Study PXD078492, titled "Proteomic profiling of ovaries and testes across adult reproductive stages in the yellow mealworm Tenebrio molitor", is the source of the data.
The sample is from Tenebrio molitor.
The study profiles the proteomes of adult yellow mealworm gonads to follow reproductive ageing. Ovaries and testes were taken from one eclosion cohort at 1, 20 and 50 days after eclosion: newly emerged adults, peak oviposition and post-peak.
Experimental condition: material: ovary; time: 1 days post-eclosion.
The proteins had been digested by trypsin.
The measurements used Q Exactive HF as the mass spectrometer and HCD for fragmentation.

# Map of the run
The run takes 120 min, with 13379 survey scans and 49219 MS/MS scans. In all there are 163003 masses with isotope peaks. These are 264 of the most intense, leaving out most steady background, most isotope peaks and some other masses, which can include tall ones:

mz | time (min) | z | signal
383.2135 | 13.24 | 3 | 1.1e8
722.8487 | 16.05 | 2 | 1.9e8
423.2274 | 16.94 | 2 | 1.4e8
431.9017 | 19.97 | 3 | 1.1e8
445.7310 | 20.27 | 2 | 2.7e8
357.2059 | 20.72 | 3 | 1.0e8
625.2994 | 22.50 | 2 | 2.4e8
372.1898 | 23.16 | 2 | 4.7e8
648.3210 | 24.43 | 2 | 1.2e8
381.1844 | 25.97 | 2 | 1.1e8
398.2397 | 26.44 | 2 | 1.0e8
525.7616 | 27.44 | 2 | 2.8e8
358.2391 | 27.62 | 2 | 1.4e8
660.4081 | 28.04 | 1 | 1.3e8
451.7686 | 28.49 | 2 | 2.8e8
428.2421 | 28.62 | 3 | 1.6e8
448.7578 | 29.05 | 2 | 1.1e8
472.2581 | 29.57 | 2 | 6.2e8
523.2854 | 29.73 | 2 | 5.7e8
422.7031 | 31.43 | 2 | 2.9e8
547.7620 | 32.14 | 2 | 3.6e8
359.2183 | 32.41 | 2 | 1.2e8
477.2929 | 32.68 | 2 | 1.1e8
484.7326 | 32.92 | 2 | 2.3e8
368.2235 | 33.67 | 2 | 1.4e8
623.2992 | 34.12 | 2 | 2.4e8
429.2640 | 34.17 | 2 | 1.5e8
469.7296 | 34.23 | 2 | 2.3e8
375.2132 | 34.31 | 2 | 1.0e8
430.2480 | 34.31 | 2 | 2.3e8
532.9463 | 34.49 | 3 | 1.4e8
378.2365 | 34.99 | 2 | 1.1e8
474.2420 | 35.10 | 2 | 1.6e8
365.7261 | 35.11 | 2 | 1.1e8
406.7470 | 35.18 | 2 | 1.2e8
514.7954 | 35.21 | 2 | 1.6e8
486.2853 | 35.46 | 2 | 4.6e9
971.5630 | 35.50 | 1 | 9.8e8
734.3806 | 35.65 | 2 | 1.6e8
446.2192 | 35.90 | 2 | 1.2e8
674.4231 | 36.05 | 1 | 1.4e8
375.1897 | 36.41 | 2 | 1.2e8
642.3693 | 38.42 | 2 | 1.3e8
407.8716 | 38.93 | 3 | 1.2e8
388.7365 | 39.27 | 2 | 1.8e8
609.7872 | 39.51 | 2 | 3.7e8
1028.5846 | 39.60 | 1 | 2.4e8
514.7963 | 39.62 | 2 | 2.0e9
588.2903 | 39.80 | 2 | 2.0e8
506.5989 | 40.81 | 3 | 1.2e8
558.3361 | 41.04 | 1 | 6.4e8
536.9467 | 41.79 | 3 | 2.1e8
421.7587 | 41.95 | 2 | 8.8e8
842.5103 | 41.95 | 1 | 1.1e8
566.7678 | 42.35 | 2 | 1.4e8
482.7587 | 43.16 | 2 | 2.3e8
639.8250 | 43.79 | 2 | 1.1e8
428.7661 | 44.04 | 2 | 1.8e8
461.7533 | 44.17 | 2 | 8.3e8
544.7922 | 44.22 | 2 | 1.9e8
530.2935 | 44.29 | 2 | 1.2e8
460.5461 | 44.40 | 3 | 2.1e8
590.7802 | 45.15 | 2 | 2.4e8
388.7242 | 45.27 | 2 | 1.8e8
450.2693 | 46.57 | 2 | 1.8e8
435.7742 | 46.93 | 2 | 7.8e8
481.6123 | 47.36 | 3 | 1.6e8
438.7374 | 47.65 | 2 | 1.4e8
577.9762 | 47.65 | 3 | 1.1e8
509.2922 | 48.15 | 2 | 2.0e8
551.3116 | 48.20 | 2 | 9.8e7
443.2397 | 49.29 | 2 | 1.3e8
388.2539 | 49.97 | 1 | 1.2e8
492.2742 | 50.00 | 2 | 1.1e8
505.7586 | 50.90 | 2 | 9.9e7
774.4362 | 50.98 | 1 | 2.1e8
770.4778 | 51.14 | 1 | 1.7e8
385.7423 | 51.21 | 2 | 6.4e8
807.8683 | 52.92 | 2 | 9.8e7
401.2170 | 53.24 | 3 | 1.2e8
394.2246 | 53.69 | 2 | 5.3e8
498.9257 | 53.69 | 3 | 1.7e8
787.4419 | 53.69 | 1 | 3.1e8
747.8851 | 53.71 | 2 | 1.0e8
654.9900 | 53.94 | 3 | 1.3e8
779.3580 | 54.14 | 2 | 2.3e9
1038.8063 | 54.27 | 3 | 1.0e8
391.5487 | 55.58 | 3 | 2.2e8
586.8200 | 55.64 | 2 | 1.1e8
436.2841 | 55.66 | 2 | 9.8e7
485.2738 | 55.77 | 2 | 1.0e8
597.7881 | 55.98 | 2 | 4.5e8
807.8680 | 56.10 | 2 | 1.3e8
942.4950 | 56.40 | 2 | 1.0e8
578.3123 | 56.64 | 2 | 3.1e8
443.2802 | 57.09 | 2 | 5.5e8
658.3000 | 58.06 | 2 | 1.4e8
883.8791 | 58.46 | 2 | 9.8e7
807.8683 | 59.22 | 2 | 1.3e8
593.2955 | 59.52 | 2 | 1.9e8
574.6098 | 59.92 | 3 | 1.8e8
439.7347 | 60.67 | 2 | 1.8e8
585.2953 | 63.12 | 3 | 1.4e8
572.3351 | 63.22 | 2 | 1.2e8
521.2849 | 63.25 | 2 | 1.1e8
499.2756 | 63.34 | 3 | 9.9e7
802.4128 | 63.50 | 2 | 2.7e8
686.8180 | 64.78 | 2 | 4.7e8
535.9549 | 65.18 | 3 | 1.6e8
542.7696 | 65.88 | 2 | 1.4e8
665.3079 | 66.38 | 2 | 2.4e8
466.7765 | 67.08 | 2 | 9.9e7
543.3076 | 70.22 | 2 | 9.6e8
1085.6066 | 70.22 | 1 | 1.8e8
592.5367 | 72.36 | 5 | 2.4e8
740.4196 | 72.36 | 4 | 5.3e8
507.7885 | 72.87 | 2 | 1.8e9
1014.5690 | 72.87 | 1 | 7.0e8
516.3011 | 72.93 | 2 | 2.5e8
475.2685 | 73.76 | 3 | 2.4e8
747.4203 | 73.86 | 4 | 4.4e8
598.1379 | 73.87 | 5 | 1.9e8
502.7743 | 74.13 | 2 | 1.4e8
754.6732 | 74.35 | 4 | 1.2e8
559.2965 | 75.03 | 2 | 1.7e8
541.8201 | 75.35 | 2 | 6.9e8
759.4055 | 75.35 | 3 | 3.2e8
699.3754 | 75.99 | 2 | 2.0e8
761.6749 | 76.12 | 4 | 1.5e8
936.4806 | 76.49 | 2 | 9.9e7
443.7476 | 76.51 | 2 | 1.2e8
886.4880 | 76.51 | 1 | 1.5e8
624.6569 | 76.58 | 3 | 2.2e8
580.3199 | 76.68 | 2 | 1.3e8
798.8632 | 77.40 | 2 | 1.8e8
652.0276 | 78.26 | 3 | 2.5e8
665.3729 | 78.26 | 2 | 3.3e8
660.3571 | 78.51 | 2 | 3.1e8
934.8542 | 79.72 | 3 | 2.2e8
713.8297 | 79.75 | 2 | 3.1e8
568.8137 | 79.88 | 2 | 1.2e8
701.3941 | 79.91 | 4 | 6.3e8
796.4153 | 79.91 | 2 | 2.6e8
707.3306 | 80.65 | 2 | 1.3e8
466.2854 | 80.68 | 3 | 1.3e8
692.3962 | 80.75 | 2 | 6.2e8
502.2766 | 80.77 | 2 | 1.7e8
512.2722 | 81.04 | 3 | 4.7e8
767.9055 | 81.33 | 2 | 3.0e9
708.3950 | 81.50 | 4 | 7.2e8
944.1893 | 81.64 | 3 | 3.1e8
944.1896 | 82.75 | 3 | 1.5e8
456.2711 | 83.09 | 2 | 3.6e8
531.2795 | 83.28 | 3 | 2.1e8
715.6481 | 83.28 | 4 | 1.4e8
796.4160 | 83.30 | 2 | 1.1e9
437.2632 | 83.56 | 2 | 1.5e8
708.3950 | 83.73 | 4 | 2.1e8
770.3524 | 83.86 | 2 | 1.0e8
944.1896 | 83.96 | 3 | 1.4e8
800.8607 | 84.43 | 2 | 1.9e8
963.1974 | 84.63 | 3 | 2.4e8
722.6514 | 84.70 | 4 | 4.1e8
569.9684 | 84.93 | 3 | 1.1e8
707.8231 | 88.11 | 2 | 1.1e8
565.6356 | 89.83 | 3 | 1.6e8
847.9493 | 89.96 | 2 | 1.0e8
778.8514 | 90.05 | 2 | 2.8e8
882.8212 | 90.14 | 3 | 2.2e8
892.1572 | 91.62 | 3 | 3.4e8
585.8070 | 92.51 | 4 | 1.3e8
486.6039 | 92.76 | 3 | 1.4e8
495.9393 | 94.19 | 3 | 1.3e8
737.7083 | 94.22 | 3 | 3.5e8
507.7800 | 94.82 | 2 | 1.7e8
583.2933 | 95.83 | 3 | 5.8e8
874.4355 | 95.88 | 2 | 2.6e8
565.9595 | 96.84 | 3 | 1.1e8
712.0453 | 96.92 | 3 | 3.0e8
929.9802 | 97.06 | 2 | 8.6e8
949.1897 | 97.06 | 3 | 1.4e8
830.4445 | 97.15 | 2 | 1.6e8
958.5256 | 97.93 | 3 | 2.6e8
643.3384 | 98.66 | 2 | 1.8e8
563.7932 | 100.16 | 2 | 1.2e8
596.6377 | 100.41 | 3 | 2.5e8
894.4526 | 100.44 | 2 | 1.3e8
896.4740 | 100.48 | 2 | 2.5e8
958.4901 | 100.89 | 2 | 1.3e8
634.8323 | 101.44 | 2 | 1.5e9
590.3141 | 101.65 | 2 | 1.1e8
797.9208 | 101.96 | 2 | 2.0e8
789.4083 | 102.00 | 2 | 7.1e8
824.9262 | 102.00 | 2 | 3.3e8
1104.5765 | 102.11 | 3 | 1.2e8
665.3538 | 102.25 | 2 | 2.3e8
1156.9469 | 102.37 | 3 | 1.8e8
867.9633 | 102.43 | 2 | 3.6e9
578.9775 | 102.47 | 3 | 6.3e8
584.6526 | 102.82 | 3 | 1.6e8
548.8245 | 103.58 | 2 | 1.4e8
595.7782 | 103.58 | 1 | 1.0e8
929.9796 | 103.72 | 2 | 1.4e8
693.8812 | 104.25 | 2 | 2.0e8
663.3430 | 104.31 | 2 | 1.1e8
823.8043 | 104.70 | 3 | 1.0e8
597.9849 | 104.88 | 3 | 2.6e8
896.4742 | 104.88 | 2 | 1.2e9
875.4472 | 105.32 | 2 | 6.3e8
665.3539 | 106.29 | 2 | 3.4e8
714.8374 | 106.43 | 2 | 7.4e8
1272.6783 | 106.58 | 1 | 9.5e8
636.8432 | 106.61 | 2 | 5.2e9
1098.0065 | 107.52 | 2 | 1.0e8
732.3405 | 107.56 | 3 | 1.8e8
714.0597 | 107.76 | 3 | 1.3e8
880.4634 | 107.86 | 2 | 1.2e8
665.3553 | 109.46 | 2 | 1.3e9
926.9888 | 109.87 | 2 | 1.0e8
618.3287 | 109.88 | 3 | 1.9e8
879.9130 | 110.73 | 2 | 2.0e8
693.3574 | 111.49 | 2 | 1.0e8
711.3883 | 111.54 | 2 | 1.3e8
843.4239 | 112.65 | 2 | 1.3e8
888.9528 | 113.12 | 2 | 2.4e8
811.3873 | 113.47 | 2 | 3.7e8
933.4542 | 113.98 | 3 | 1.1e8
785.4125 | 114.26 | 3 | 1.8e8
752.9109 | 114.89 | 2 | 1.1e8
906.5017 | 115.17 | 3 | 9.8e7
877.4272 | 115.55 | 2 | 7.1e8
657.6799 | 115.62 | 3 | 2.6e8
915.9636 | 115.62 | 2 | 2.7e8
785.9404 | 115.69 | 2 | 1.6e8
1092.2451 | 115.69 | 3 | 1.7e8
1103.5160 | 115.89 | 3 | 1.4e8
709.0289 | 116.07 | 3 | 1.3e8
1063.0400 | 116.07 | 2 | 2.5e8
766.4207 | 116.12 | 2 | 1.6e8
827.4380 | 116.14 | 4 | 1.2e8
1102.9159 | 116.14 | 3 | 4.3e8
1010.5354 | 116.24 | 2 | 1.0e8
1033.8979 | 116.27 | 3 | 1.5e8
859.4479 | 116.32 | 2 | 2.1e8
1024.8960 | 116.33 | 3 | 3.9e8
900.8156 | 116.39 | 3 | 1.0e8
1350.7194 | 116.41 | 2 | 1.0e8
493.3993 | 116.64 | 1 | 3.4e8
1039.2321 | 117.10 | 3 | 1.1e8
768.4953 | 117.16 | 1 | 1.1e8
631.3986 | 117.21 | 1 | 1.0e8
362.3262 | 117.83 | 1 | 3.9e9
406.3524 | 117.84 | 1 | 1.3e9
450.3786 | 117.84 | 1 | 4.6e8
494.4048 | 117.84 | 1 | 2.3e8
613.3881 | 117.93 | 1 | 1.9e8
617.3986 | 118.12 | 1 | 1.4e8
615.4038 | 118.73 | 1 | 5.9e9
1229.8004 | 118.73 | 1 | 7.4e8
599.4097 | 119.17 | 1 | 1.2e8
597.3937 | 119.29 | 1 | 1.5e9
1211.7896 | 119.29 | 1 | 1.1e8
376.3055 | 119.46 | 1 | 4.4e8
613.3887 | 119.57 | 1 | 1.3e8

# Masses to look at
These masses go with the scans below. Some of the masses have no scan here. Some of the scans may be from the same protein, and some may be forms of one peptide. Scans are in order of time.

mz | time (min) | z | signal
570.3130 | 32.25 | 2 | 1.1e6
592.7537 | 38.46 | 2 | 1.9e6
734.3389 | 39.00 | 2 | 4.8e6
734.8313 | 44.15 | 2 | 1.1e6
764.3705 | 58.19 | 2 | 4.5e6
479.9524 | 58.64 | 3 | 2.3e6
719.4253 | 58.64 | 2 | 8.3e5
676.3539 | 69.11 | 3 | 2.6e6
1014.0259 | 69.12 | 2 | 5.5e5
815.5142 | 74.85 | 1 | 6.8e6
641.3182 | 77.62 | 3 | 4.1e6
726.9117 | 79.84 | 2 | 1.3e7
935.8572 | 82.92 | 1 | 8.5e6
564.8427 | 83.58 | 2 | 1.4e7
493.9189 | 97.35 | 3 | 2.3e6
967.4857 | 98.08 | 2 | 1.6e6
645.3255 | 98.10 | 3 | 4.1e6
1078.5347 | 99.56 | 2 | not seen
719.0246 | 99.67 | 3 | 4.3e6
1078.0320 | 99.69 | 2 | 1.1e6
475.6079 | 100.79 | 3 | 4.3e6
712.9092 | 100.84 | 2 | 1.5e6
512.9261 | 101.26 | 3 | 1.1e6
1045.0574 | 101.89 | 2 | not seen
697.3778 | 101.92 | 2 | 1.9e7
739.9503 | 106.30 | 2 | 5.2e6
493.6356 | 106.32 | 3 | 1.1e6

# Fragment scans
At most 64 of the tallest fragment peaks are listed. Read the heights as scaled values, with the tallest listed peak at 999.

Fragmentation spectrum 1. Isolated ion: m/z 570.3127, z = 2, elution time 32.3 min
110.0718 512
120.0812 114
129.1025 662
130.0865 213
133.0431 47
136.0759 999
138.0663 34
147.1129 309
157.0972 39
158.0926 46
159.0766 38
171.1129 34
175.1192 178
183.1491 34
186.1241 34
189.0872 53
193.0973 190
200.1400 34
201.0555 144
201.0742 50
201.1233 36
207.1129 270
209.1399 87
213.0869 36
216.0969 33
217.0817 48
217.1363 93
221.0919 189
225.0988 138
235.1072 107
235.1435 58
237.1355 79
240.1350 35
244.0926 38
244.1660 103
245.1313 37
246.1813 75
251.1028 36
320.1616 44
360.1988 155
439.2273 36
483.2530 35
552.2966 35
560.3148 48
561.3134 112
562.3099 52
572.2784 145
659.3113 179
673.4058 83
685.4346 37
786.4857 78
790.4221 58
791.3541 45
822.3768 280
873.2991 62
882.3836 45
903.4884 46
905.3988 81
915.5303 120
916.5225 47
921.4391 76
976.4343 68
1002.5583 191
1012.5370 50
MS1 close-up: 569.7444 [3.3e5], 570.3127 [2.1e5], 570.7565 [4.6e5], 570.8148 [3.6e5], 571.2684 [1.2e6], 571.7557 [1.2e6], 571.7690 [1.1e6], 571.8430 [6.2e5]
Matches:
* HSEILTGNLR 95%
Annotated peaks:
* 110.0718 = immonium H
* 158.0926 = y1-NH3
* 175.1192 = y1
* 225.0988 = b2
* 483.2530 = b9²⁺
* 560.3148 = y5
* 561.3134 = precursor-H2O²⁺
* 673.4058 = y6
* 786.4857 = y7
* 915.5303 = y8
* 1002.5583 = y9

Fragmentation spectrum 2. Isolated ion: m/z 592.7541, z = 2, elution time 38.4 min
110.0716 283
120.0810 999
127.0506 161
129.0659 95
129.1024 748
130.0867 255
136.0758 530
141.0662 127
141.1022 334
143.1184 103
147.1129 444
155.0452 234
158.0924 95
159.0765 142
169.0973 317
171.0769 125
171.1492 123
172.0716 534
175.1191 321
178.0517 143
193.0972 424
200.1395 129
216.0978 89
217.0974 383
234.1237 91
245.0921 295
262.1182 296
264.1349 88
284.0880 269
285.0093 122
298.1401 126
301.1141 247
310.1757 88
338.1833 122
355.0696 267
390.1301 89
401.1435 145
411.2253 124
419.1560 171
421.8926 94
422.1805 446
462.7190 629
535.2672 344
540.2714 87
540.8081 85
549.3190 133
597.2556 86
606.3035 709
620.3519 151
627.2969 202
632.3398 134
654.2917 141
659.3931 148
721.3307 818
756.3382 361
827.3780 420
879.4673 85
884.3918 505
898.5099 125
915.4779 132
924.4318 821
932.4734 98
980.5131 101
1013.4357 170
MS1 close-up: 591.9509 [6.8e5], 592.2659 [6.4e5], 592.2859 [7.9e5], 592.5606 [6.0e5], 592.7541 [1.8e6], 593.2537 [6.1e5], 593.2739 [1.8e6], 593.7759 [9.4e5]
Matches:
* GNEYDALSC[+57.0215]R 99%
Annotated peaks:
* 136.0758 = immonium Y
* 155.0452 = b2-NH3
* 158.0924 = y1-NH3
* 172.0716 = b2
* 175.1191 = y1
* 284.0880 = b3-NH3
* 301.1141 = b3
* 422.1805 = y3
* 535.2672 = y4
* 606.3035 = y5
* 721.3307 = y6
* 884.3918 = y7
* 1013.4357 = y8
Likely interfering peptide: FNPAESETYK [z=2] - y1 147.1129, b2 262.1182, y2 310.1757, y3 411.2253, y5 627.2969, y6 756.3382, y7 827.3780, y8 924.4318

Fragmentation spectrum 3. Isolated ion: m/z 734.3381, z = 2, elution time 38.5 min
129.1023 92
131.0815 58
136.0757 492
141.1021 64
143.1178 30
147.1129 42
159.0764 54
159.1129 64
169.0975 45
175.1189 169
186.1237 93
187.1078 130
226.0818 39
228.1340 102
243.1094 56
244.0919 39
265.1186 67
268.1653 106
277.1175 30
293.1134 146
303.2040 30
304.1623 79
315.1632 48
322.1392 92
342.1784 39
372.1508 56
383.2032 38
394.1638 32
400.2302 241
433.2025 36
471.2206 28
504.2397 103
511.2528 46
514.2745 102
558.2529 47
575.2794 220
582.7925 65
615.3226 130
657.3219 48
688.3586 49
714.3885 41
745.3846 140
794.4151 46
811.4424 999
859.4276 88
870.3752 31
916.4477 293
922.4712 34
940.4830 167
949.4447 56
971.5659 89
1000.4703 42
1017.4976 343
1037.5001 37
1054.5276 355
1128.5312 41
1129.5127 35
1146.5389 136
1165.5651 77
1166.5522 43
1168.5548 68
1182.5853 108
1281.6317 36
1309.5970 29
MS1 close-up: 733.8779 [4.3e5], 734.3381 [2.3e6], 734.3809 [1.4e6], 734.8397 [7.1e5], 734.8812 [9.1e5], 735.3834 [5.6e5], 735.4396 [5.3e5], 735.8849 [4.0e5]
Matches:
* SAYETGNGIAAEER 99%
Annotated peaks:
* 131.0815 = a2
* 136.0757 = immonium Y
* 159.0764 = b2
* 175.1189 = y1
* 304.1623 = y2
* 322.1392 = b3
* 342.1784 = internal-GNGI
* 394.1638 = internal-YET
* 433.2025 = y3
* 504.2397 = y4
* 558.2529 = y5-NH3
* 575.2794 = y5
* 688.3586 = y6
* 745.3846 = y7
* 859.4276 = y8
* 916.4477 = y9
* 1000.4703 = y10-NH3
* 1017.4976 = y10
* 1128.5312 = y11-H2O
* 1129.5127 = y11-NH3
* 1146.5389 = y11
* 1309.5970 = y12

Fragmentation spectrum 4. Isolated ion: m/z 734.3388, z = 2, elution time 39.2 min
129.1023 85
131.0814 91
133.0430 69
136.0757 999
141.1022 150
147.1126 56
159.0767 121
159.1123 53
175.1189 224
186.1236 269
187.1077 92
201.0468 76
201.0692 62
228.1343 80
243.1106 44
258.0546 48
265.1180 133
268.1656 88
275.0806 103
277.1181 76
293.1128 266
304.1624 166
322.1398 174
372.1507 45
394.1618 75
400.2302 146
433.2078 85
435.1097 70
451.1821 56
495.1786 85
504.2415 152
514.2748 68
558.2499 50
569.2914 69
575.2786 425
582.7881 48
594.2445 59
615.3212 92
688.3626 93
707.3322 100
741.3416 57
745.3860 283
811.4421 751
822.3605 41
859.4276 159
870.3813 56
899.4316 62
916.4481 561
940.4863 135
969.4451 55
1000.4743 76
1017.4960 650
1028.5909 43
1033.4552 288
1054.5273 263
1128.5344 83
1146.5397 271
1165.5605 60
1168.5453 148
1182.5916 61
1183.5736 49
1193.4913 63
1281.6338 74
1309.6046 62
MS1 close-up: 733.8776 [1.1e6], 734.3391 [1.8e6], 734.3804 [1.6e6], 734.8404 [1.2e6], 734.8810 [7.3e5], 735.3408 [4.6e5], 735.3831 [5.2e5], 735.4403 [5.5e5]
Same precursor as scan 3. Shared peaks include that scan's y5, y6, y7, y8, y9, y10, y11 and y12.
Matches:
* SAYETGNGIAAEER 99%
Annotated peaks:
* 131.0814 = a2
* 136.0757 = immonium Y
* 159.0767 = b2
* 175.1189 = y1
* 265.1180 = internal-YE-CO
* 293.1128 = internal-YE
* 304.1624 = y2
* 322.1398 = b3
* 394.1618 = internal-YET
* 433.2078 = y3
* 451.1821 = b4
* 504.2415 = y4
* 558.2499 = y5-NH3
* 575.2786 = y5
* 688.3626 = y6
* 745.3860 = y7
* 859.4276 = y8
* 916.4481 = y9
* 1000.4743 = y10-NH3
* 1017.4960 = y10
* 1128.5344 = y11-H2O
* 1146.5397 = y11
* 1309.6046 = y12

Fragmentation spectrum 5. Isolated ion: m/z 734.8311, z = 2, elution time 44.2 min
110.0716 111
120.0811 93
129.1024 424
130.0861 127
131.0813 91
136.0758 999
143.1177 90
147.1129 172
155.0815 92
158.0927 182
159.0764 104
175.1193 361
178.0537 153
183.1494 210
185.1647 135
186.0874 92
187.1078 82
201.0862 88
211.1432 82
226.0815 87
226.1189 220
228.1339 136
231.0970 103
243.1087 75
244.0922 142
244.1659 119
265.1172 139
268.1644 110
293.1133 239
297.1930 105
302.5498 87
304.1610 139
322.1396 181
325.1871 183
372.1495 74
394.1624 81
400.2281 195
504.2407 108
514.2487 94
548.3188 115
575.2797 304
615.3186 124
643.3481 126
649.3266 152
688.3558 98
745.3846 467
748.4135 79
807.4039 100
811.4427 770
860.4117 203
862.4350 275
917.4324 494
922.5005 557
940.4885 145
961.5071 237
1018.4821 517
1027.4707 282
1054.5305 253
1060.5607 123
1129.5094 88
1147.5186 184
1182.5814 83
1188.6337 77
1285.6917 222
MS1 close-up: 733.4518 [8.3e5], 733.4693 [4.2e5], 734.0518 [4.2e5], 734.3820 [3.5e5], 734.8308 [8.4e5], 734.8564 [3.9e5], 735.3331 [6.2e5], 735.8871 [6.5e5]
Relative to scan 4, this peptide measures about 0.98 Da heavier. Recurring here: scan 4's b2, b3, y1, y2, y4, y5, y6 and y7. Moved by the same mass: scan 4's y8 to 860.4117, y9 to 917.4324, y10 to 1018.4821, y11 to 1147.5186.
Matches:
* SAYETGN[+0.9840]GIAAEER 99%
Annotated peaks:
* 131.0813 = a2
* 136.0758 = immonium Y
* 158.0927 = y1-NH3
* 159.0764 = b2
* 175.1193 = y1
* 304.1610 = y2
* 322.1396 = b3
* 394.1624 = internal-YET
* 504.2407 = y4
* 575.2797 = y5
* 688.3558 = y6
* 745.3846 = y7
* 860.4117 = y8
* 917.4324 = y9
* 1018.4821 = y10
* 1129.5094 = y11-H2O
* 1147.5186 = y11

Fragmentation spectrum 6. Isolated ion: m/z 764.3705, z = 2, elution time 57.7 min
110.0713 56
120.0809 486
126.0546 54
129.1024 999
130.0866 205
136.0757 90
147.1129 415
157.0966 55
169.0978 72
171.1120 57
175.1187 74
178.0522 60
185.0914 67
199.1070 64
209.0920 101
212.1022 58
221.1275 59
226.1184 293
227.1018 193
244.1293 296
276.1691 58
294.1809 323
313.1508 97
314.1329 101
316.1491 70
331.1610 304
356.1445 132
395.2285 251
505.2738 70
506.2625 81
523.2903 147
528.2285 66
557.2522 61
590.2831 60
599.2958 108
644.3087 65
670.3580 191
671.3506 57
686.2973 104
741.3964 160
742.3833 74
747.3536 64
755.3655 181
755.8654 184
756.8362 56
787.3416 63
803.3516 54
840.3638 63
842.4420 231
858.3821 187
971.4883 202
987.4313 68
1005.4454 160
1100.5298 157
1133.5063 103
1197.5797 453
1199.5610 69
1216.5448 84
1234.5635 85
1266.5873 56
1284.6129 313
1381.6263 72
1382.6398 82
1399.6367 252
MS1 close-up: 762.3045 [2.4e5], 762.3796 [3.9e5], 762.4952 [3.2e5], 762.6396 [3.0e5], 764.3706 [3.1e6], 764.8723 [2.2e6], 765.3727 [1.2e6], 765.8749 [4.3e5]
Matches:
* KDSPEETAFQTFK 75%
Annotated peaks:
* 120.0809 = immonium F
* 129.1024 = y1-H2O
* 130.0866 = y1-NH3
* 147.1129 = y1
* 157.0966 = internal-SP-CO
* 185.0914 = internal-SP
* 226.1184 = b2-H2O
* 227.1018 = b2-NH3
* 244.1293 = b2
* 276.1691 = y2-H2O
* 294.1809 = y2
* 313.1508 = b3-H2O
* 314.1329 = b3-NH3
* 331.1610 = b3
* 356.1445 = internal-PEE
* 395.2285 = y3
* 505.2738 = y4-H2O
* 506.2625 = y4-NH3
* 523.2903 = y4
* 528.2285 = internal-PEETA
* 557.2522 = b5
* 590.2831 = y10-H2O²⁺
* 599.2958 = y10²⁺
* 670.3580 = y5
* 686.2973 = b6
* 741.3964 = y6
* 755.3655 = precursor-H2O²⁺
* 755.8654 = precursor-NH3²⁺
* 787.3416 = b7
* 840.3638 = b8-H2O
* 842.4420 = y7
* 858.3821 = b8
* 971.4883 = y8
* 987.4313 = b9-H2O
* 1005.4454 = b9
* 1100.5298 = y9
* 1133.5063 = b10
* 1197.5797 = y10
* 1216.5448 = b11-H2O
* 1234.5635 = b11
* 1266.5873 = y11-H2O
* 1284.6129 = y11
* 1381.6263 = b12
* 1382.6398 = b12 isotope
* 1399.6367 = y12

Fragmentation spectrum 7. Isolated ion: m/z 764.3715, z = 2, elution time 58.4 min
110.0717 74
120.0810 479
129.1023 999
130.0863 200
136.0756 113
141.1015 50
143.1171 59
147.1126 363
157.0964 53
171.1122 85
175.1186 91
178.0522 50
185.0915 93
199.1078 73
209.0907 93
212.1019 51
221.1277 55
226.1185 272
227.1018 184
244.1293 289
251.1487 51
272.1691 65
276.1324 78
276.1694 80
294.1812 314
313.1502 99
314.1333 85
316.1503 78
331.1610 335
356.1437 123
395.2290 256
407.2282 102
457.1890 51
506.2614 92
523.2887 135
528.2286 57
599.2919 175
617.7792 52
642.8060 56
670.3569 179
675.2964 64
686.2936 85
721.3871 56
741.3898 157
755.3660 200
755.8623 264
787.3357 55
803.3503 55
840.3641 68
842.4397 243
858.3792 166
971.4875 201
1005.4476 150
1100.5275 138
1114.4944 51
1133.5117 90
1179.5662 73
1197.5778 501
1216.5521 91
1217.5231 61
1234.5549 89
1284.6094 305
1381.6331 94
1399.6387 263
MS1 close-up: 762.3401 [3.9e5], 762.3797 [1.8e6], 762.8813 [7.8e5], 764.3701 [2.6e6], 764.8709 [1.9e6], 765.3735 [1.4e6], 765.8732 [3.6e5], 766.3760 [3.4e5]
Matches:
* KDSPEETAFQTFK 75%
Annotated peaks:
* 120.0810 = immonium F
* 129.1023 = y1-H2O
* 130.0863 = y1-NH3
* 147.1126 = y1
* 157.0964 = internal-SP-CO
* 185.0915 = internal-SP
* 226.1185 = b2-H2O
* 227.1018 = b2-NH3
* 244.1293 = b2
* 276.1324 = internal-FQ
* 276.1694 = y2-H2O
* 294.1812 = y2
* 313.1502 = b3-H2O
* 314.1333 = b3-NH3
* 331.1610 = b3
* 356.1437 = internal-PEE
* 395.2290 = y3
* 457.1890 = internal-PEET
* 506.2614 = y4-NH3
* 523.2887 = y4
* 528.2286 = internal-PEETA
* 599.2919 = y10²⁺
* 617.7792 = b11²⁺
* 642.8060 = y11²⁺
* 670.3569 = y5
* 675.2964 = internal-PEETAF
* 686.2936 = b6
* 741.3898 = y6
* 755.3660 = precursor-H2O²⁺
* 755.8623 = precursor-NH3²⁺
* 787.3357 = b7
* 840.3641 = b8-H2O
* 842.4397 = y7
* 858.3792 = b8
* 971.4875 = y8
* 1005.4476 = b9
* 1100.5275 = y9
* 1133.5117 = b10
* 1179.5662 = y10-H2O
* 1197.5778 = y10
* 1216.5521 = b11-H2O
* 1217.5231 = b11-NH3
* 1234.5549 = b11
* 1284.6094 = y11
* 1381.6331 = b12
* 1399.6387 = y12

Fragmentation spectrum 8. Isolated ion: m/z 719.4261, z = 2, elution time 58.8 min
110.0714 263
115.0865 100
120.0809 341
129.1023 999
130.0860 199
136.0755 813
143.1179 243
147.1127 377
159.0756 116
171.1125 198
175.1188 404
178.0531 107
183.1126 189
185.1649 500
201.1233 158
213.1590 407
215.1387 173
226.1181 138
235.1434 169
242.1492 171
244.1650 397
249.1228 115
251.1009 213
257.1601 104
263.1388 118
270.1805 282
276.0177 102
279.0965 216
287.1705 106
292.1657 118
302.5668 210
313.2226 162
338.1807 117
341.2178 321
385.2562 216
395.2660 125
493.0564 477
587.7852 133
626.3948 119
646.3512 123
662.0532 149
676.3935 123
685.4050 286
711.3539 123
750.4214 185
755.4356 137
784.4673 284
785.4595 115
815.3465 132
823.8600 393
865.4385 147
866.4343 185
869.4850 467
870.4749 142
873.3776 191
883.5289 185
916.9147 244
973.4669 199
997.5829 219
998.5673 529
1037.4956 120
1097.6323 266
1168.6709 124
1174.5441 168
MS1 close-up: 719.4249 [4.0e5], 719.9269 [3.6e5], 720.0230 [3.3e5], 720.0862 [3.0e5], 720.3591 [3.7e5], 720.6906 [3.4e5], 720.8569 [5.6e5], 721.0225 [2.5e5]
Matches:
* VGLAVDVVGQAGKPK 99%
Annotated peaks:
* 129.1023 = a2
* 130.0860 = y1-NH3
* 147.1127 = y1
* 242.1492 = internal-GLA
* 244.1650 = y2
* 257.1601 = internal-AGK
* 270.1805 = b3
* 313.2226 = a4
* 341.2178 = b4
* 685.4050 = y7
* 784.4673 = y8
* 883.5289 = y9
* 998.5673 = y10
* 1097.6323 = y11
* 1168.6709 = y12

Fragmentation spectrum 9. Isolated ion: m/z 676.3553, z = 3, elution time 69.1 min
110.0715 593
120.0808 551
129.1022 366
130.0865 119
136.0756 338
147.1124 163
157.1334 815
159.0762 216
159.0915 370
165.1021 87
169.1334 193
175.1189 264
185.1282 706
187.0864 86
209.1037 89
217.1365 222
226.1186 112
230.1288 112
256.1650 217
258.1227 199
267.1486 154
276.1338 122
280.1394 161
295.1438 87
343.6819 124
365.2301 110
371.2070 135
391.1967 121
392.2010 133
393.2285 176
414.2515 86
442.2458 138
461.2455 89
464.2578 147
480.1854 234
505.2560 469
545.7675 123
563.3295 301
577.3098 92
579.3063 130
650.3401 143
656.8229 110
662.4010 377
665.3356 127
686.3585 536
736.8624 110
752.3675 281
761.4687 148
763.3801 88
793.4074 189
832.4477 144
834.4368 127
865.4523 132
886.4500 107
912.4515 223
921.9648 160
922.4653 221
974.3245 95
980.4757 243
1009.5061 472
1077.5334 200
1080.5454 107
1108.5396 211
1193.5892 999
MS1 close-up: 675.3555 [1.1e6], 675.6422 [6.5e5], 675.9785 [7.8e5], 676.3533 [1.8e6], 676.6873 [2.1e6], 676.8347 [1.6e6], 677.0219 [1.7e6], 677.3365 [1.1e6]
Matches:
* ALAWIAAHP[+15.9949]APPEPQQGTR 90%
Annotated peaks:
* 110.0715 = immonium H
* 157.1334 = a2
* 159.0762 = internal-GT
* 159.0915 = immonium W
* 175.1189 = y1
* 185.1282 = b2
* 209.1037 = internal-AH
* 226.1186 = internal-PQ
* 230.1288 = internal-AW-CO
* 256.1650 = b3
* 258.1227 = internal-AW
* 280.1394 = internal-AAH
* 343.6819 = y6²⁺
* 371.2070 = internal-LAW
* 414.2515 = a4
* 442.2458 = b4
* 461.2455 = y4
* 505.2560 = y9²⁺
* 656.8229 = y12-H2O²⁺
* 686.3585 = y6
* 736.8624 = y14²⁺
* 793.4074 = y15²⁺
* 886.4500 = y16²⁺
* 912.4515 = y8
* 921.9648 = y17²⁺
* 922.4653 = y17²⁺ isotope
* 1009.5061 = y9
* 1080.5454 = y10
* 1193.5892 = y11

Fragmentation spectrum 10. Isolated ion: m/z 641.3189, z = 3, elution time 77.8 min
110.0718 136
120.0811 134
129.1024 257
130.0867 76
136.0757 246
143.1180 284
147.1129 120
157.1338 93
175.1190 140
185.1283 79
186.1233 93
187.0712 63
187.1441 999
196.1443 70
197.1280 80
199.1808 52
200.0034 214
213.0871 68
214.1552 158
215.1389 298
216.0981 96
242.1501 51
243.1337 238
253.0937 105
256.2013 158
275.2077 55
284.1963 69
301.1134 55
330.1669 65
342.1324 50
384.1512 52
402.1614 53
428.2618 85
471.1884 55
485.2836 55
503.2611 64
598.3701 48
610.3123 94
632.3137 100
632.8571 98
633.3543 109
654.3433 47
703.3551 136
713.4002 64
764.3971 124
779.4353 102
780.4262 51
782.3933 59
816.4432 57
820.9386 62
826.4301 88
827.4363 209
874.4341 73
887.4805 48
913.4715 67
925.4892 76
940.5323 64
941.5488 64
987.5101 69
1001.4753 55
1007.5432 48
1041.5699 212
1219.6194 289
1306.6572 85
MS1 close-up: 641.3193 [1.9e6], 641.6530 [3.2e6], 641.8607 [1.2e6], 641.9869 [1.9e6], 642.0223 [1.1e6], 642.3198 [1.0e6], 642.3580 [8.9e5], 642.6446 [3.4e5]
Matches:
* TIDANTSPDEVFEEVKK 99%
Annotated peaks:
* 120.0811 = immonium F
* 129.1024 = y1-H2O
* 130.0867 = y1-NH3
* 147.1129 = y1
* 187.1441 = a2
* 197.1280 = b2-H2O
* 215.1389 = b2
* 275.2077 = y2
* 301.1134 = internal-DAN
* 330.1669 = b3
* 342.1324 = internal-PDE
* 402.1614 = internal-DANT
* 610.3123 = y10²⁺
* 779.4353 = y6
* 1007.5432 = y8
* 1219.6194 = y10
* 1306.6572 = y11

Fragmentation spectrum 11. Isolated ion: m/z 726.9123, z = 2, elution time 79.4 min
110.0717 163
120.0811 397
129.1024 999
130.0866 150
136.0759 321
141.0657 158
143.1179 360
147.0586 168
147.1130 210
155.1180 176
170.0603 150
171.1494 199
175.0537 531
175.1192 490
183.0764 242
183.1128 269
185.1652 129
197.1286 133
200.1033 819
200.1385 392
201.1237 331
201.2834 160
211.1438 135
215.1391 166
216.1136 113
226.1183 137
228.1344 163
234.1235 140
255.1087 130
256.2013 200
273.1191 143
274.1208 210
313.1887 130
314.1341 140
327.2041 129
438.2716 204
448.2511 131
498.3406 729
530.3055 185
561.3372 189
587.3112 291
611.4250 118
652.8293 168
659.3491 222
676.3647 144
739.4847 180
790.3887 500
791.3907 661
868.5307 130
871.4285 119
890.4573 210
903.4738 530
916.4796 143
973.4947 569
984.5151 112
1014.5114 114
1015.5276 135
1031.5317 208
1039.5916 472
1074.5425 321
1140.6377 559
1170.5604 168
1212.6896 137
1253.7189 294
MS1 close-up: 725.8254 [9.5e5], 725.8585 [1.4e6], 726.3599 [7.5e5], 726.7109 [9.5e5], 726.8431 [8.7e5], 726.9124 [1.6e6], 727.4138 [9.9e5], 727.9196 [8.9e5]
Matches:
* AQLTGNEQIPIIR 99%
Annotated peaks:
* 175.1192 = y1
* 183.0764 = b2-NH3
* 200.1033 = b2
* 255.1087 = internal-TGN-H2O
* 273.1191 = internal-TGN
* 313.1887 = b3
* 498.3406 = y4
* 611.4250 = y5
* 739.4847 = y6
* 868.5307 = y7
* 1039.5916 = y9
* 1140.6377 = y10
* 1253.7189 = y11

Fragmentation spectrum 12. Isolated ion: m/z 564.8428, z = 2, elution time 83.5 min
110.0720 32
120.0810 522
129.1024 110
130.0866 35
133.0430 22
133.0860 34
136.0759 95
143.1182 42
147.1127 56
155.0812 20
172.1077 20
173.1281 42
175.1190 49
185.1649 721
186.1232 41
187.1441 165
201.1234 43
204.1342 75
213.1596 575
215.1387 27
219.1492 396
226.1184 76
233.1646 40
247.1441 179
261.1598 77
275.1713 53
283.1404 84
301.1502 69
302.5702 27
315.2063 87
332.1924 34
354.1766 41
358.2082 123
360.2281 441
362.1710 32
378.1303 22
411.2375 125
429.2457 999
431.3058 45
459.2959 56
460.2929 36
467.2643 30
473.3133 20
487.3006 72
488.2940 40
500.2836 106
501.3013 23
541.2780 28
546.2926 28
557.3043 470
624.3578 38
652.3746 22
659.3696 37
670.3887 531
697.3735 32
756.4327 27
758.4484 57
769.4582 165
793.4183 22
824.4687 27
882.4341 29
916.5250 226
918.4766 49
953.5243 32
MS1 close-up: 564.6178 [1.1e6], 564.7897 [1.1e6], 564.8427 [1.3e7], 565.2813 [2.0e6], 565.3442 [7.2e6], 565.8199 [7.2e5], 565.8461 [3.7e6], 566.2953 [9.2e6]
Matches:
* VIFVLGAPGAGK 99%
Annotated peaks:
* 120.0810 = immonium F
* 129.1024 = y1-H2O
* 130.0866 = y1-NH3
* 147.1127 = y1
* 155.0812 = internal-PG
* 185.1649 = a2
* 186.1232 = y2-H2O
* 204.1342 = y2
* 213.1596 = b2
* 219.1492 = internal-FV-CO
* 226.1184 = internal-GAP
* 233.1646 = internal-IF-CO
* 247.1441 = internal-FV
* 261.1598 = internal-IF
* 275.1713 = y3
* 283.1404 = internal-GAPG
* 332.1924 = y4
* 360.2281 = b3
* 429.2457 = y5
* 459.2959 = b4
* 473.3133 = internal-IFVL
* 500.2836 = y6
* 557.3043 = y7
* 670.3887 = y8
* 769.4582 = y9
* 916.5250 = y10

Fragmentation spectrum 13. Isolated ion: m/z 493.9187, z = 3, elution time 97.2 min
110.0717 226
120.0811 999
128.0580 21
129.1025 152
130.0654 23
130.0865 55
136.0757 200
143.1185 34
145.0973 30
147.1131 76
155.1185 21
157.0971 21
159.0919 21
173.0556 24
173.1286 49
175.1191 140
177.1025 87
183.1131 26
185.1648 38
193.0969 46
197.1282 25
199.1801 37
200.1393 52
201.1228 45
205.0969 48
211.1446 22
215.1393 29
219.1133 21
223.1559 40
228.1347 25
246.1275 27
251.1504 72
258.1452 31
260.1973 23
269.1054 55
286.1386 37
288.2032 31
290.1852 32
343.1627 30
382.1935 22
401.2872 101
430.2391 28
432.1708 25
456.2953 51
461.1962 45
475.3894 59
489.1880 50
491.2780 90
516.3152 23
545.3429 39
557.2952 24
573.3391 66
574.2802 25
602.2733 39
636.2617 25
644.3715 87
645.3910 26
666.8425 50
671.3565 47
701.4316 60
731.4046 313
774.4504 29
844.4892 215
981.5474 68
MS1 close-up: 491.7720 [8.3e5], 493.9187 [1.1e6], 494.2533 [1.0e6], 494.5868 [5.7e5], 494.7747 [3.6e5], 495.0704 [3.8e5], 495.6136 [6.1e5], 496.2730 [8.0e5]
Matches:
* FGYMHLSAGDLLR 99%
Annotated peaks:
* 110.0717 = immonium H
* 120.0811 = immonium F
* 136.0757 = immonium Y
* 173.0556 = internal-GD
* 173.1286 = internal-LS-CO
* 175.1191 = y1
* 177.1025 = a2
* 183.1131 = internal-LS-H2O
* 201.1228 = internal-LS
* 205.0969 = b2
* 223.1559 = internal-HL-CO
* 251.1504 = internal-HL
* 269.1054 = internal-MH
* 286.1386 = internal-GDL
* 288.2032 = y2
* 382.1935 = internal-MHL
* 401.2872 = y3
* 432.1708 = internal-YMH
* 489.1880 = internal-GYMH
* 491.2780 = y9²⁺
* 516.3152 = y4
* 573.3391 = y5
* 636.2617 = b5
* 644.3715 = y6
* 666.8425 = y12²⁺
* 731.4046 = y7
* 844.4892 = y8
* 981.5474 = y9

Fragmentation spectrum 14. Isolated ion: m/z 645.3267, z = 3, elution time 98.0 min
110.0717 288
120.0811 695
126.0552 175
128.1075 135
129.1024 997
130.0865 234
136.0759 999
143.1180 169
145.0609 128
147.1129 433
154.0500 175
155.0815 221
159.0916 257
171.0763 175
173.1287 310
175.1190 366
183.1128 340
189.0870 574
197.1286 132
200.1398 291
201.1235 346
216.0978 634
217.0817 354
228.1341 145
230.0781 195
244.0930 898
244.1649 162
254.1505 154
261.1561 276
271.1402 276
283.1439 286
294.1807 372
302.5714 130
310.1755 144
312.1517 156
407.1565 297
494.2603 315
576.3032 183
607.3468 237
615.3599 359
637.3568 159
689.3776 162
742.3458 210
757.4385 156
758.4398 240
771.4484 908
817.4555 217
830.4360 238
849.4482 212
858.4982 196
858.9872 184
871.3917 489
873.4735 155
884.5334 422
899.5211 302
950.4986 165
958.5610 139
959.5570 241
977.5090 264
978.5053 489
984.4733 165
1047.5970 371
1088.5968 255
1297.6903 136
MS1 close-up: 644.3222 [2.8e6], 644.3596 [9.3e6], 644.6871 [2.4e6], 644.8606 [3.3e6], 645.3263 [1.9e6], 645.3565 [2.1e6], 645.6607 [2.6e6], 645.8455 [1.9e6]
Matches:
* GGDAGRLDELTNQIAEFK 99%
Annotated peaks:
* 120.0811 = immonium F
* 129.1024 = y1-H2O
* 130.0865 = y1-NH3
* 147.1129 = y1
* 230.0781 = b3
* 294.1807 = y2
* 494.2603 = y4
* 607.3468 = y5
* 742.3458 = b8
* 849.4482 = y7
* 871.3917 = b9
* 950.4986 = y8
* 984.4733 = b10

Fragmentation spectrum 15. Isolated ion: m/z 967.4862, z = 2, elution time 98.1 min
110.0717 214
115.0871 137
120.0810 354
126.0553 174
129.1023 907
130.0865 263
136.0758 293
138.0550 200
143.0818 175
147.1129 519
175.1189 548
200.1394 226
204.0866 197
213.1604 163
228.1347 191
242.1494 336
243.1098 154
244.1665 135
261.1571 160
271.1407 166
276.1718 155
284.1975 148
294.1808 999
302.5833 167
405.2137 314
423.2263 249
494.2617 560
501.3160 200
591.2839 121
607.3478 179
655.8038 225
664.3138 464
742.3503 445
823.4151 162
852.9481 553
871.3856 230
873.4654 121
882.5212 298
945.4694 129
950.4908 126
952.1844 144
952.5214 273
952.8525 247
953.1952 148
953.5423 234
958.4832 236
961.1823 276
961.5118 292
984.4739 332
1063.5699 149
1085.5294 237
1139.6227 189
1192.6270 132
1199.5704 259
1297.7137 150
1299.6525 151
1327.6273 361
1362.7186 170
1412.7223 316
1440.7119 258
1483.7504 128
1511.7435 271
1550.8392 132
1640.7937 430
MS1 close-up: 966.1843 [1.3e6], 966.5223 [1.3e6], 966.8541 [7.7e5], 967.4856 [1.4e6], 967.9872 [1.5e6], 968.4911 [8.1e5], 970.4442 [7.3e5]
Same neutral mass as scan 14, in a different charge state and at about the same time. The peaks in common include that scan's b8, b9, b10, y1, y2, y4, y5 and y8.
Matches:
* GGDAGRLDELTNQIAEFK 99%
Annotated peaks:
* 120.0810 = immonium F
* 129.1023 = y1-H2O
* 130.0865 = y1-NH3
* 147.1129 = y1
* 242.1494 = internal-QI
* 243.1098 = internal-NQ
* 276.1718 = y2-H2O
* 294.1808 = y2
* 405.2137 = y3-H2O
* 423.2263 = y3
* 494.2617 = y4
* 591.2839 = b12-H2O²⁺
* 607.3478 = y5
* 655.8038 = b13-NH3²⁺
* 664.3138 = b13²⁺
* 742.3503 = b8
* 852.9481 = y15²⁺
* 871.3856 = b9
* 950.4908 = y8
* 958.4832 = precursor-H2O²⁺
* 984.4739 = b10
* 1063.5699 = y9
* 1085.5294 = b11
* 1192.6270 = y10
* 1199.5704 = b12
* 1327.6273 = b13
* 1412.7223 = a14
* 1440.7119 = b14
* 1483.7504 = a15
* 1511.7435 = b15
* 1640.7937 = b16

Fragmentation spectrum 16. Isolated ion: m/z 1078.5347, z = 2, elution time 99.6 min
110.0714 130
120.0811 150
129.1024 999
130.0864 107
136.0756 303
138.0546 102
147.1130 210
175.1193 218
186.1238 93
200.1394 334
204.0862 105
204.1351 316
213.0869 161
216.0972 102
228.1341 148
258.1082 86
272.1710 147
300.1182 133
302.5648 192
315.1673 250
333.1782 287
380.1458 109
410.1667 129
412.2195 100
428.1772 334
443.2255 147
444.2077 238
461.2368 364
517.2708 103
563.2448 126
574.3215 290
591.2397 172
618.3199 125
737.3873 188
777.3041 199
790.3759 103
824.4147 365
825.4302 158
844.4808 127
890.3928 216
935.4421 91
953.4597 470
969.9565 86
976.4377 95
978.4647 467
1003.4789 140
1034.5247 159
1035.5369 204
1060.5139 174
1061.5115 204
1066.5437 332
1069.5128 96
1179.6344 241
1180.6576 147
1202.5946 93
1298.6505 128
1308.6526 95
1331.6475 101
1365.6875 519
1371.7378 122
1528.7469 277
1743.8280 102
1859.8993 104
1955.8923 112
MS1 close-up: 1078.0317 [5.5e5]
Matches:
* AKPDSQYGELIESYIQEGK with an M+1 precursor 99%
Annotated peaks:
* 129.1024 = y1-H2O
* 130.0864 = y1-NH3
* 136.0756 = immonium Y
* 147.1130 = y1
* 186.1238 = y2-H2O
* 200.1394 = b2
* 204.1351 = y2
* 213.0869 = internal-PD
* 216.0972 = internal-SQ
* 258.1082 = internal-QE
* 300.1182 = internal-PDS
* 315.1673 = y3-H2O
* 333.1782 = y3
* 380.1458 = internal-ESY
* 412.2195 = b4
* 428.1772 = internal-PDSQ
* 443.2255 = y4-H2O
* 444.2077 = y4-NH3
* 461.2368 = y4
* 574.3215 = y5
* 591.2397 = internal-PDSQY
* 737.3873 = y6
* 790.3759 = b7
* 824.4147 = y7
* 935.4421 = y8-H2O
* 953.4597 = y8
* 969.9565 = y17-NH3²⁺
* 976.4377 = b9
* 978.4647 = y17²⁺
* 1066.5437 = y9
* 1069.5128 = precursor-NH3²⁺
* 1179.6344 = y10
* 1202.5946 = b11
* 1308.6526 = y11
* 1331.6475 = b12
* 1365.6875 = y12
* 1528.7469 = y13
* 1743.8280 = y15

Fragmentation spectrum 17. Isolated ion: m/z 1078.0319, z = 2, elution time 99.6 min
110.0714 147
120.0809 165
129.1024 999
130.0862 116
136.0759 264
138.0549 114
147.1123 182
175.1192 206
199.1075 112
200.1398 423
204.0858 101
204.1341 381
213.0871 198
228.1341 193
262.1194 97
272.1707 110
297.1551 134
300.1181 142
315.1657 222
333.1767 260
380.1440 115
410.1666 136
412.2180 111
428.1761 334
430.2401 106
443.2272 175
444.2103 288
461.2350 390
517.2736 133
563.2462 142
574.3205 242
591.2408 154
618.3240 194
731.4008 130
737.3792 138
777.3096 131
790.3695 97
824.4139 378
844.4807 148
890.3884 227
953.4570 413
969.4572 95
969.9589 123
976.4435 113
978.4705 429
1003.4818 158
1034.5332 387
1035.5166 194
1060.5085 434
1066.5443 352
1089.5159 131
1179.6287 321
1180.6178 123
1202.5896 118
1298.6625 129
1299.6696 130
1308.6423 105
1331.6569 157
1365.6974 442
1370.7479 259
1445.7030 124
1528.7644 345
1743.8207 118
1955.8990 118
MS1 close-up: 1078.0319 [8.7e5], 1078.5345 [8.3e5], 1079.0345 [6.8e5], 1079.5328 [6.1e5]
Matches:
* AKPDSQYGELIESYIQEGK 99%
Annotated peaks:
* 129.1024 = y1-H2O
* 130.0862 = y1-NH3
* 136.0759 = immonium Y
* 147.1123 = y1
* 200.1398 = b2
* 204.1341 = y2
* 213.0871 = internal-PD
* 300.1181 = internal-PDS
* 315.1657 = y3-H2O
* 333.1767 = y3
* 380.1440 = internal-ESY
* 412.2180 = b4
* 428.1761 = internal-PDSQ
* 443.2272 = y4-H2O
* 444.2103 = y4-NH3
* 461.2350 = y4
* 574.3205 = y5
* 591.2408 = internal-PDSQY
* 737.3792 = y6
* 790.3695 = b7
* 824.4139 = y7
* 953.4570 = y8
* 969.4572 = y17-H2O²⁺
* 969.9589 = y17-NH3²⁺
* 976.4435 = b9
* 978.4705 = y17²⁺
* 1066.5443 = y9
* 1089.5159 = b10
* 1179.6287 = y10
* 1202.5896 = b11
* 1308.6423 = y11
* 1331.6569 = b12
* 1365.6974 = y12
* 1528.7644 = y13
* 1743.8207 = y15
* 1955.8990 = y17

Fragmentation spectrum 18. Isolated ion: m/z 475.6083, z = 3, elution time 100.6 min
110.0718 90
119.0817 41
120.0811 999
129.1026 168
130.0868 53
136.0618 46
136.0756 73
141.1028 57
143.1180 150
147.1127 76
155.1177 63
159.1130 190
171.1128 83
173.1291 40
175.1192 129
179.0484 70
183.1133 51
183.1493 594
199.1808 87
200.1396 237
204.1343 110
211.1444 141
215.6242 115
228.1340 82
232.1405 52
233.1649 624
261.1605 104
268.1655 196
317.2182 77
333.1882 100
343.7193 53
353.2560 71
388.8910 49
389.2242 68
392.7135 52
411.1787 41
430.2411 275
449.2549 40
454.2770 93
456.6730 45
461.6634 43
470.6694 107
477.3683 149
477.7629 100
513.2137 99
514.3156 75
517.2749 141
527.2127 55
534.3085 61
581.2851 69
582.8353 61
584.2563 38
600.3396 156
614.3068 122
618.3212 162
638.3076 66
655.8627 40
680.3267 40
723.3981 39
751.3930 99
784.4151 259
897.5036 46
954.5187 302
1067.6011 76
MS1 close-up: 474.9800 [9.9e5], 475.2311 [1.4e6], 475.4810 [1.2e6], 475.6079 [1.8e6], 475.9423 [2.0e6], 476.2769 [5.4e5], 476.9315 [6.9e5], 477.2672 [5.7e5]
Matches:
* FLPLGLGLC[+57.0215]HLGK 99%
Annotated peaks:
* 110.0718 = immonium H
* 120.0811 = immonium F
* 129.1026 = y1-H2O
* 130.0868 = y1-NH3
* 143.1180 = internal-LG-CO
* 147.1127 = y1
* 159.1130 = y3²⁺
* 171.1128 = internal-LG
* 183.1493 = internal-LP-CO
* 204.1343 = y2
* 211.1444 = internal-LP
* 228.1340 = internal-GLG
* 233.1649 = a2
* 261.1605 = b2
* 268.1655 = internal-PLG
* 317.2182 = y3
* 388.8910 = y11³⁺
* 389.2242 = y11³⁺ isotope
* 392.7135 = y7²⁺
* 411.1787 = internal-LC[+57.0215]H
* 449.2549 = y8²⁺
* 454.2770 = y4
* 477.7629 = y9²⁺
* 534.3085 = y10²⁺
* 582.8353 = y11²⁺
* 614.3068 = y5
* 784.4151 = y7
* 897.5036 = y8
* 954.5187 = y9
* 1067.6011 = y10

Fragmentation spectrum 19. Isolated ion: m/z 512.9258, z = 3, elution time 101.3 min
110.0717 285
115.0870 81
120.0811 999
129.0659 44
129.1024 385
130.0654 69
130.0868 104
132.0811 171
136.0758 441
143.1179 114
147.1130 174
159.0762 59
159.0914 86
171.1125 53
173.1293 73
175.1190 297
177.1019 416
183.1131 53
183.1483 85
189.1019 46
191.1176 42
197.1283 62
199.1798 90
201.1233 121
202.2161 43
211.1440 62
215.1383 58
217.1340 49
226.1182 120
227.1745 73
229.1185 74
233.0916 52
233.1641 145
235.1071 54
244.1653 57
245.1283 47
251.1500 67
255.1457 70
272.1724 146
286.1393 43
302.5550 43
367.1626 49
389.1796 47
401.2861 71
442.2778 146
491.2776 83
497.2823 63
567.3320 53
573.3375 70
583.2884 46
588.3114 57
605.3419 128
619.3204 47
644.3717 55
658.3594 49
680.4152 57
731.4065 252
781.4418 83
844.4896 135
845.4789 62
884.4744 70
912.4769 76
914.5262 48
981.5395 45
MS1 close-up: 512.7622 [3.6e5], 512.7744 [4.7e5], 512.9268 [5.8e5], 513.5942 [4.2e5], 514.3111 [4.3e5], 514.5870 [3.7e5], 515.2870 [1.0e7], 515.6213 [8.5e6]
Compared with scan 13, this peptide measures about 57.02 Da heavier. Recurring here: that scan's y1, y3, y5, y6, y7, y8, y9 and y9²⁺.
Matches:
* [+57.0215]-FGYMHLSAGDLLR 60%
* FGYM[+57.0215]HLSAGDLLR 10%
Annotated peaks under the best match:
* 110.0717 = immonium H
* 120.0811 = immonium F
* 129.0659 = internal-AG
* 136.0758 = immonium Y
* 159.0762 = internal-SA
* 173.1293 = internal-LS-CO
* 175.1190 = y1
* 177.1019 = a1
* 183.1131 = internal-LS-H2O
* 199.1798 = internal-LL-CO
* 201.1233 = internal-LS
* 227.1745 = internal-LL
* 229.1185 = internal-DL
* 251.1500 = internal-HL
* 286.1393 = internal-GDL
* 401.2861 = y3
* 491.2776 = y9²⁺
* 573.3375 = y5
* 644.3717 = y6
* 731.4065 = y7
* 844.4896 = y8
* 981.5395 = y9

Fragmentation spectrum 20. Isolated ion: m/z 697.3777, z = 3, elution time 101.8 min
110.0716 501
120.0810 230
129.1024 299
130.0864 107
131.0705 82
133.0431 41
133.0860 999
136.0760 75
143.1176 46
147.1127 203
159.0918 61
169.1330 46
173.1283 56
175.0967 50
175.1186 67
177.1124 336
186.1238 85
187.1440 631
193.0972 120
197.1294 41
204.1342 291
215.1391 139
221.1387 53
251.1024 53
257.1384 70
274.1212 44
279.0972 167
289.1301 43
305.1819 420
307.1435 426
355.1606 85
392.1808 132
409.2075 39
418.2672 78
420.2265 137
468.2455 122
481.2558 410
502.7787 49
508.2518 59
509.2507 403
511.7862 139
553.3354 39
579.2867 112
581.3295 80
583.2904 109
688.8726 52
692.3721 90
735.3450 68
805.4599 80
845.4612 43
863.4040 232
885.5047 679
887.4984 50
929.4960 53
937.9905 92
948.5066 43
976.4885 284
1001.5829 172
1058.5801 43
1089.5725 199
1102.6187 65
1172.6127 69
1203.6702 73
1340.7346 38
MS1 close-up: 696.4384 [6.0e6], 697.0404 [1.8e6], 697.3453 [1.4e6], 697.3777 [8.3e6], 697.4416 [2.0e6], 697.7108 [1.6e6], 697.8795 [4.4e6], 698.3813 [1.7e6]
Matches:
* TITGFQTHTTPVLLAFGER with an M+1 precursor 95%
Annotated peaks:
* 110.0716 = immonium H
* 120.0810 = immonium F
* 175.1186 = y1
* 187.1440 = a2
* 197.1294 = b2-H2O
* 215.1391 = b2
* 508.2518 = y4
* 509.2507 = y4 isotope
* 579.2867 = y5
* 692.3721 = y6
* 805.4599 = y7
* 887.4984 = y8-NH3
* 937.9905 = y17²⁺
* 1001.5829 = y9
* 1102.6187 = y10
* 1203.6702 = y11
* 1340.7346 = y12

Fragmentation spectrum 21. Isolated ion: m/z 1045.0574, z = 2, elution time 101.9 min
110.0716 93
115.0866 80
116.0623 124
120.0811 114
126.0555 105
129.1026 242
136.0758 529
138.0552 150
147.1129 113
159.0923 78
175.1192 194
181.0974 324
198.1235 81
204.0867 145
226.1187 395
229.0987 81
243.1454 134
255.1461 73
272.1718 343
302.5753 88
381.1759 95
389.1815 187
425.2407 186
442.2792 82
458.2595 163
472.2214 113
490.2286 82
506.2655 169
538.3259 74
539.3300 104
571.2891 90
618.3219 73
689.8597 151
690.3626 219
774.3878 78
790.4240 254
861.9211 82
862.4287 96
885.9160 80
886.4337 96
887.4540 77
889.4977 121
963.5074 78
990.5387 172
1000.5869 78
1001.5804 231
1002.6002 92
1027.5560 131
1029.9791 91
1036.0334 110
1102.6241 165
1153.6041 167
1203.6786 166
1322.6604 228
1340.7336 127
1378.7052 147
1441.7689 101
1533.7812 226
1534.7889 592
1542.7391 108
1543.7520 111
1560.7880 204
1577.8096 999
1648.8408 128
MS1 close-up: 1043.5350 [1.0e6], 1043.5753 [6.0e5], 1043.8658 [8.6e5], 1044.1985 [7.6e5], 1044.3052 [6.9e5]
Matches:
* TITGFQTHTTPVLLAFGER 90%
Annotated peaks:
* 110.0716 = immonium H
* 120.0811 = immonium F
* 175.1192 = y1
* 690.3626 = b13-H2O²⁺
* 886.4337 = b8
* 887.4540 = y16²⁺
* 1001.5804 = y9
* 1036.0334 = precursor-H2O²⁺
* 1102.6241 = y10
* 1203.6786 = y11
* 1340.7336 = y12
* 1441.7689 = y13

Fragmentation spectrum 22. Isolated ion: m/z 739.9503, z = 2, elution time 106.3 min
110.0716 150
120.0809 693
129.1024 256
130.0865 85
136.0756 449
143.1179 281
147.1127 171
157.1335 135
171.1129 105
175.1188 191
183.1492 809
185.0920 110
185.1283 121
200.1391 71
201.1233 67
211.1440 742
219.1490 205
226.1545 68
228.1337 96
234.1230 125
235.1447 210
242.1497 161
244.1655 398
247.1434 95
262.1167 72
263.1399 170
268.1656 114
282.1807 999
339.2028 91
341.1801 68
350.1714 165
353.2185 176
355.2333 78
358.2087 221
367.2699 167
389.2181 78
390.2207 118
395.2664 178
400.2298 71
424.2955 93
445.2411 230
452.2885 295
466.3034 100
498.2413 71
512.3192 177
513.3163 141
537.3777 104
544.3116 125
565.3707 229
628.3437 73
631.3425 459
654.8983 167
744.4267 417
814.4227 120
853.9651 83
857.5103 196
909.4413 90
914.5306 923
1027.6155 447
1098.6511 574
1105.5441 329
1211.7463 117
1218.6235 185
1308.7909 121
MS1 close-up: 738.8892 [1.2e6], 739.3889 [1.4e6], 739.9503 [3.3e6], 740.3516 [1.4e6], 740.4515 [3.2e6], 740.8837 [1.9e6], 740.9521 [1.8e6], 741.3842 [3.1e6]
Matches:
* AVPLALGLISVSNPK 99%
Annotated peaks:
* 129.1024 = y1-H2O
* 130.0865 = y1-NH3
* 143.1179 = a2
* 147.1127 = y1
* 171.1129 = b2
* 226.1545 = y2-H2O
* 242.1497 = internal-ALG
* 244.1655 = y2
* 268.1656 = b3
* 282.1807 = internal-PLA
* 341.1801 = y3-NH3
* 355.2333 = internal-LALG
* 358.2087 = y3
* 395.2664 = internal-PLAL
* 424.2955 = a5
* 445.2411 = y4
* 452.2885 = b5
* 537.3777 = a6
* 544.3116 = y5
* 565.3707 = b6
* 631.3425 = y6
* 654.8983 = y13²⁺
* 744.4267 = y7
* 857.5103 = y8
* 914.5306 = y9
* 1027.6155 = y10
* 1098.6511 = y11
* 1211.7463 = y12
* 1308.7909 = y13

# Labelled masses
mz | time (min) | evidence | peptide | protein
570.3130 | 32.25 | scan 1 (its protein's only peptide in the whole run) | HSEILTGNLR | Nucleoporin Nup43 (A0A8J6HKB4) (rests on one peptide)
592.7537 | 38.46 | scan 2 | GNEYDALSC[+57.0215]R | Glycerol kinase (A0A8J6HDS5)
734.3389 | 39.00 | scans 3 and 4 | SAYETGNGIAAEER | Uncharacterized protein (A0A8J6H9U5)
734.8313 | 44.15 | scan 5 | SAYETGN[+0.9840]GIAAEER | Uncharacterized protein (A0A8J6H9U5)
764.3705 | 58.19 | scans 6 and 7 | KDSPEETAFQTFK (uncertain) | -
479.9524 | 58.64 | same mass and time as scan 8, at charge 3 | VGLAVDVVGQAGKPK | 26S proteasome non-ATPase regulatory subunit 2 (A0A8J6HQ23)
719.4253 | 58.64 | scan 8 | VGLAVDVVGQAGKPK | 26S proteasome non-ATPase regulatory subunit 2 (A0A8J6HQ23)
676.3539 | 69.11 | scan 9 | ALAWIAAHP[+15.9949]APPEPQQGTR | Uncharacterized protein (A0A8J6H9U5)
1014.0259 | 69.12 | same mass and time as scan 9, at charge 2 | ALAWIAAHP[+15.9949]APPEPQQGTR | Uncharacterized protein (A0A8J6H9U5)
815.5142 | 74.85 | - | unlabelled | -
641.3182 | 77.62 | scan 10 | TIDANTSPDEVFEEVKK | UMP-CMP kinase (A0A8J6LH96)
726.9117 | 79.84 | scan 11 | AQLTGNEQIPIIR | Uncharacterized protein (A0A8J6H9U5)
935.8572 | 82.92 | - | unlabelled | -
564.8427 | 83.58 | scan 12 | VIFVLGAPGAGK | UMP-CMP kinase (A0A8J6LH96)
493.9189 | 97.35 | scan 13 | FGYMHLSAGDLLR | UMP-CMP kinase (A0A8J6LH96)
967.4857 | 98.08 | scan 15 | GGDAGRLDELTNQIAEFK | Glycerol kinase (A0A8J6HDS5)
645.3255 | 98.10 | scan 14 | GGDAGRLDELTNQIAEFK | Glycerol kinase (A0A8J6HDS5)
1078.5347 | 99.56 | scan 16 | AKPDSQYGELIESYIQEGK with an M+1 precursor | UMP-CMP kinase (A0A8J6LH96)
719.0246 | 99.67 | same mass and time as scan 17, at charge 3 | AKPDSQYGELIESYIQEGK | UMP-CMP kinase (A0A8J6LH96)
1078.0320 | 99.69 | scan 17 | AKPDSQYGELIESYIQEGK | UMP-CMP kinase (A0A8J6LH96)
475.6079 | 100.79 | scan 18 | FLPLGLGLC[+57.0215]HLGK | 26S proteasome non-ATPase regulatory subunit 2 (A0A8J6HQ23)
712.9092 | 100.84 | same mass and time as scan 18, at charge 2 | FLPLGLGLC[+57.0215]HLGK | 26S proteasome non-ATPase regulatory subunit 2 (A0A8J6HQ23)
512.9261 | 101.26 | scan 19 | [+57.0215]-FGYMHLSAGDLLR (uncertain) | UMP-CMP kinase (A0A8J6LH96), if the peptide is right
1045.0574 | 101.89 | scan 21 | TITGFQTHTTPVLLAFGER | 26S proteasome non-ATPase regulatory subunit 2 (A0A8J6HQ23)
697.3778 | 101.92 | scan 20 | TITGFQTHTTPVLLAFGER with an M+1 precursor | 26S proteasome non-ATPase regulatory subunit 2 (A0A8J6HQ23)
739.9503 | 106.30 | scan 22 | AVPLALGLISVSNPK | 26S proteasome non-ATPase regulatory subunit 2 (A0A8J6HQ23)
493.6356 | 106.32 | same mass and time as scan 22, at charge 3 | AVPLALGLISVSNPK | 26S proteasome non-ATPase regulatory subunit 2 (A0A8J6HQ23)

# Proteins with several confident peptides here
- Scans 2, 14 and 15: 2 peptides of Glycerol kinase (GEV33_010568, A0A8J6HDS5). These scans cover residues 438-447 and 506-523 of its 587 residues.
- Scans 3, 4, 5, 9 and 11: 3 peptides of Uncharacterized protein (GEV33_012710, A0A8J6H9U5). These scans cover residues 288-300, 313-326 and 550-568 of its 570 residues.
- Scans 8, 18, 20, 21 and 22: 4 peptides of 26S proteasome non-ATPase regulatory subunit 2 (GEV33_004066, A0A8J6HQ23). These scans cover residues 536-548, 669-683 and 826-859 of its 889 residues.
- Scans 10, 12, 13, 16 and 17: 4 peptides of UMP-CMP kinase (GEV33_003725, A0A8J6LH96). These scans cover residues 28-39, 50-62, 66-84 and 193-209 of its 844 residues. Scan 19 may belong here too.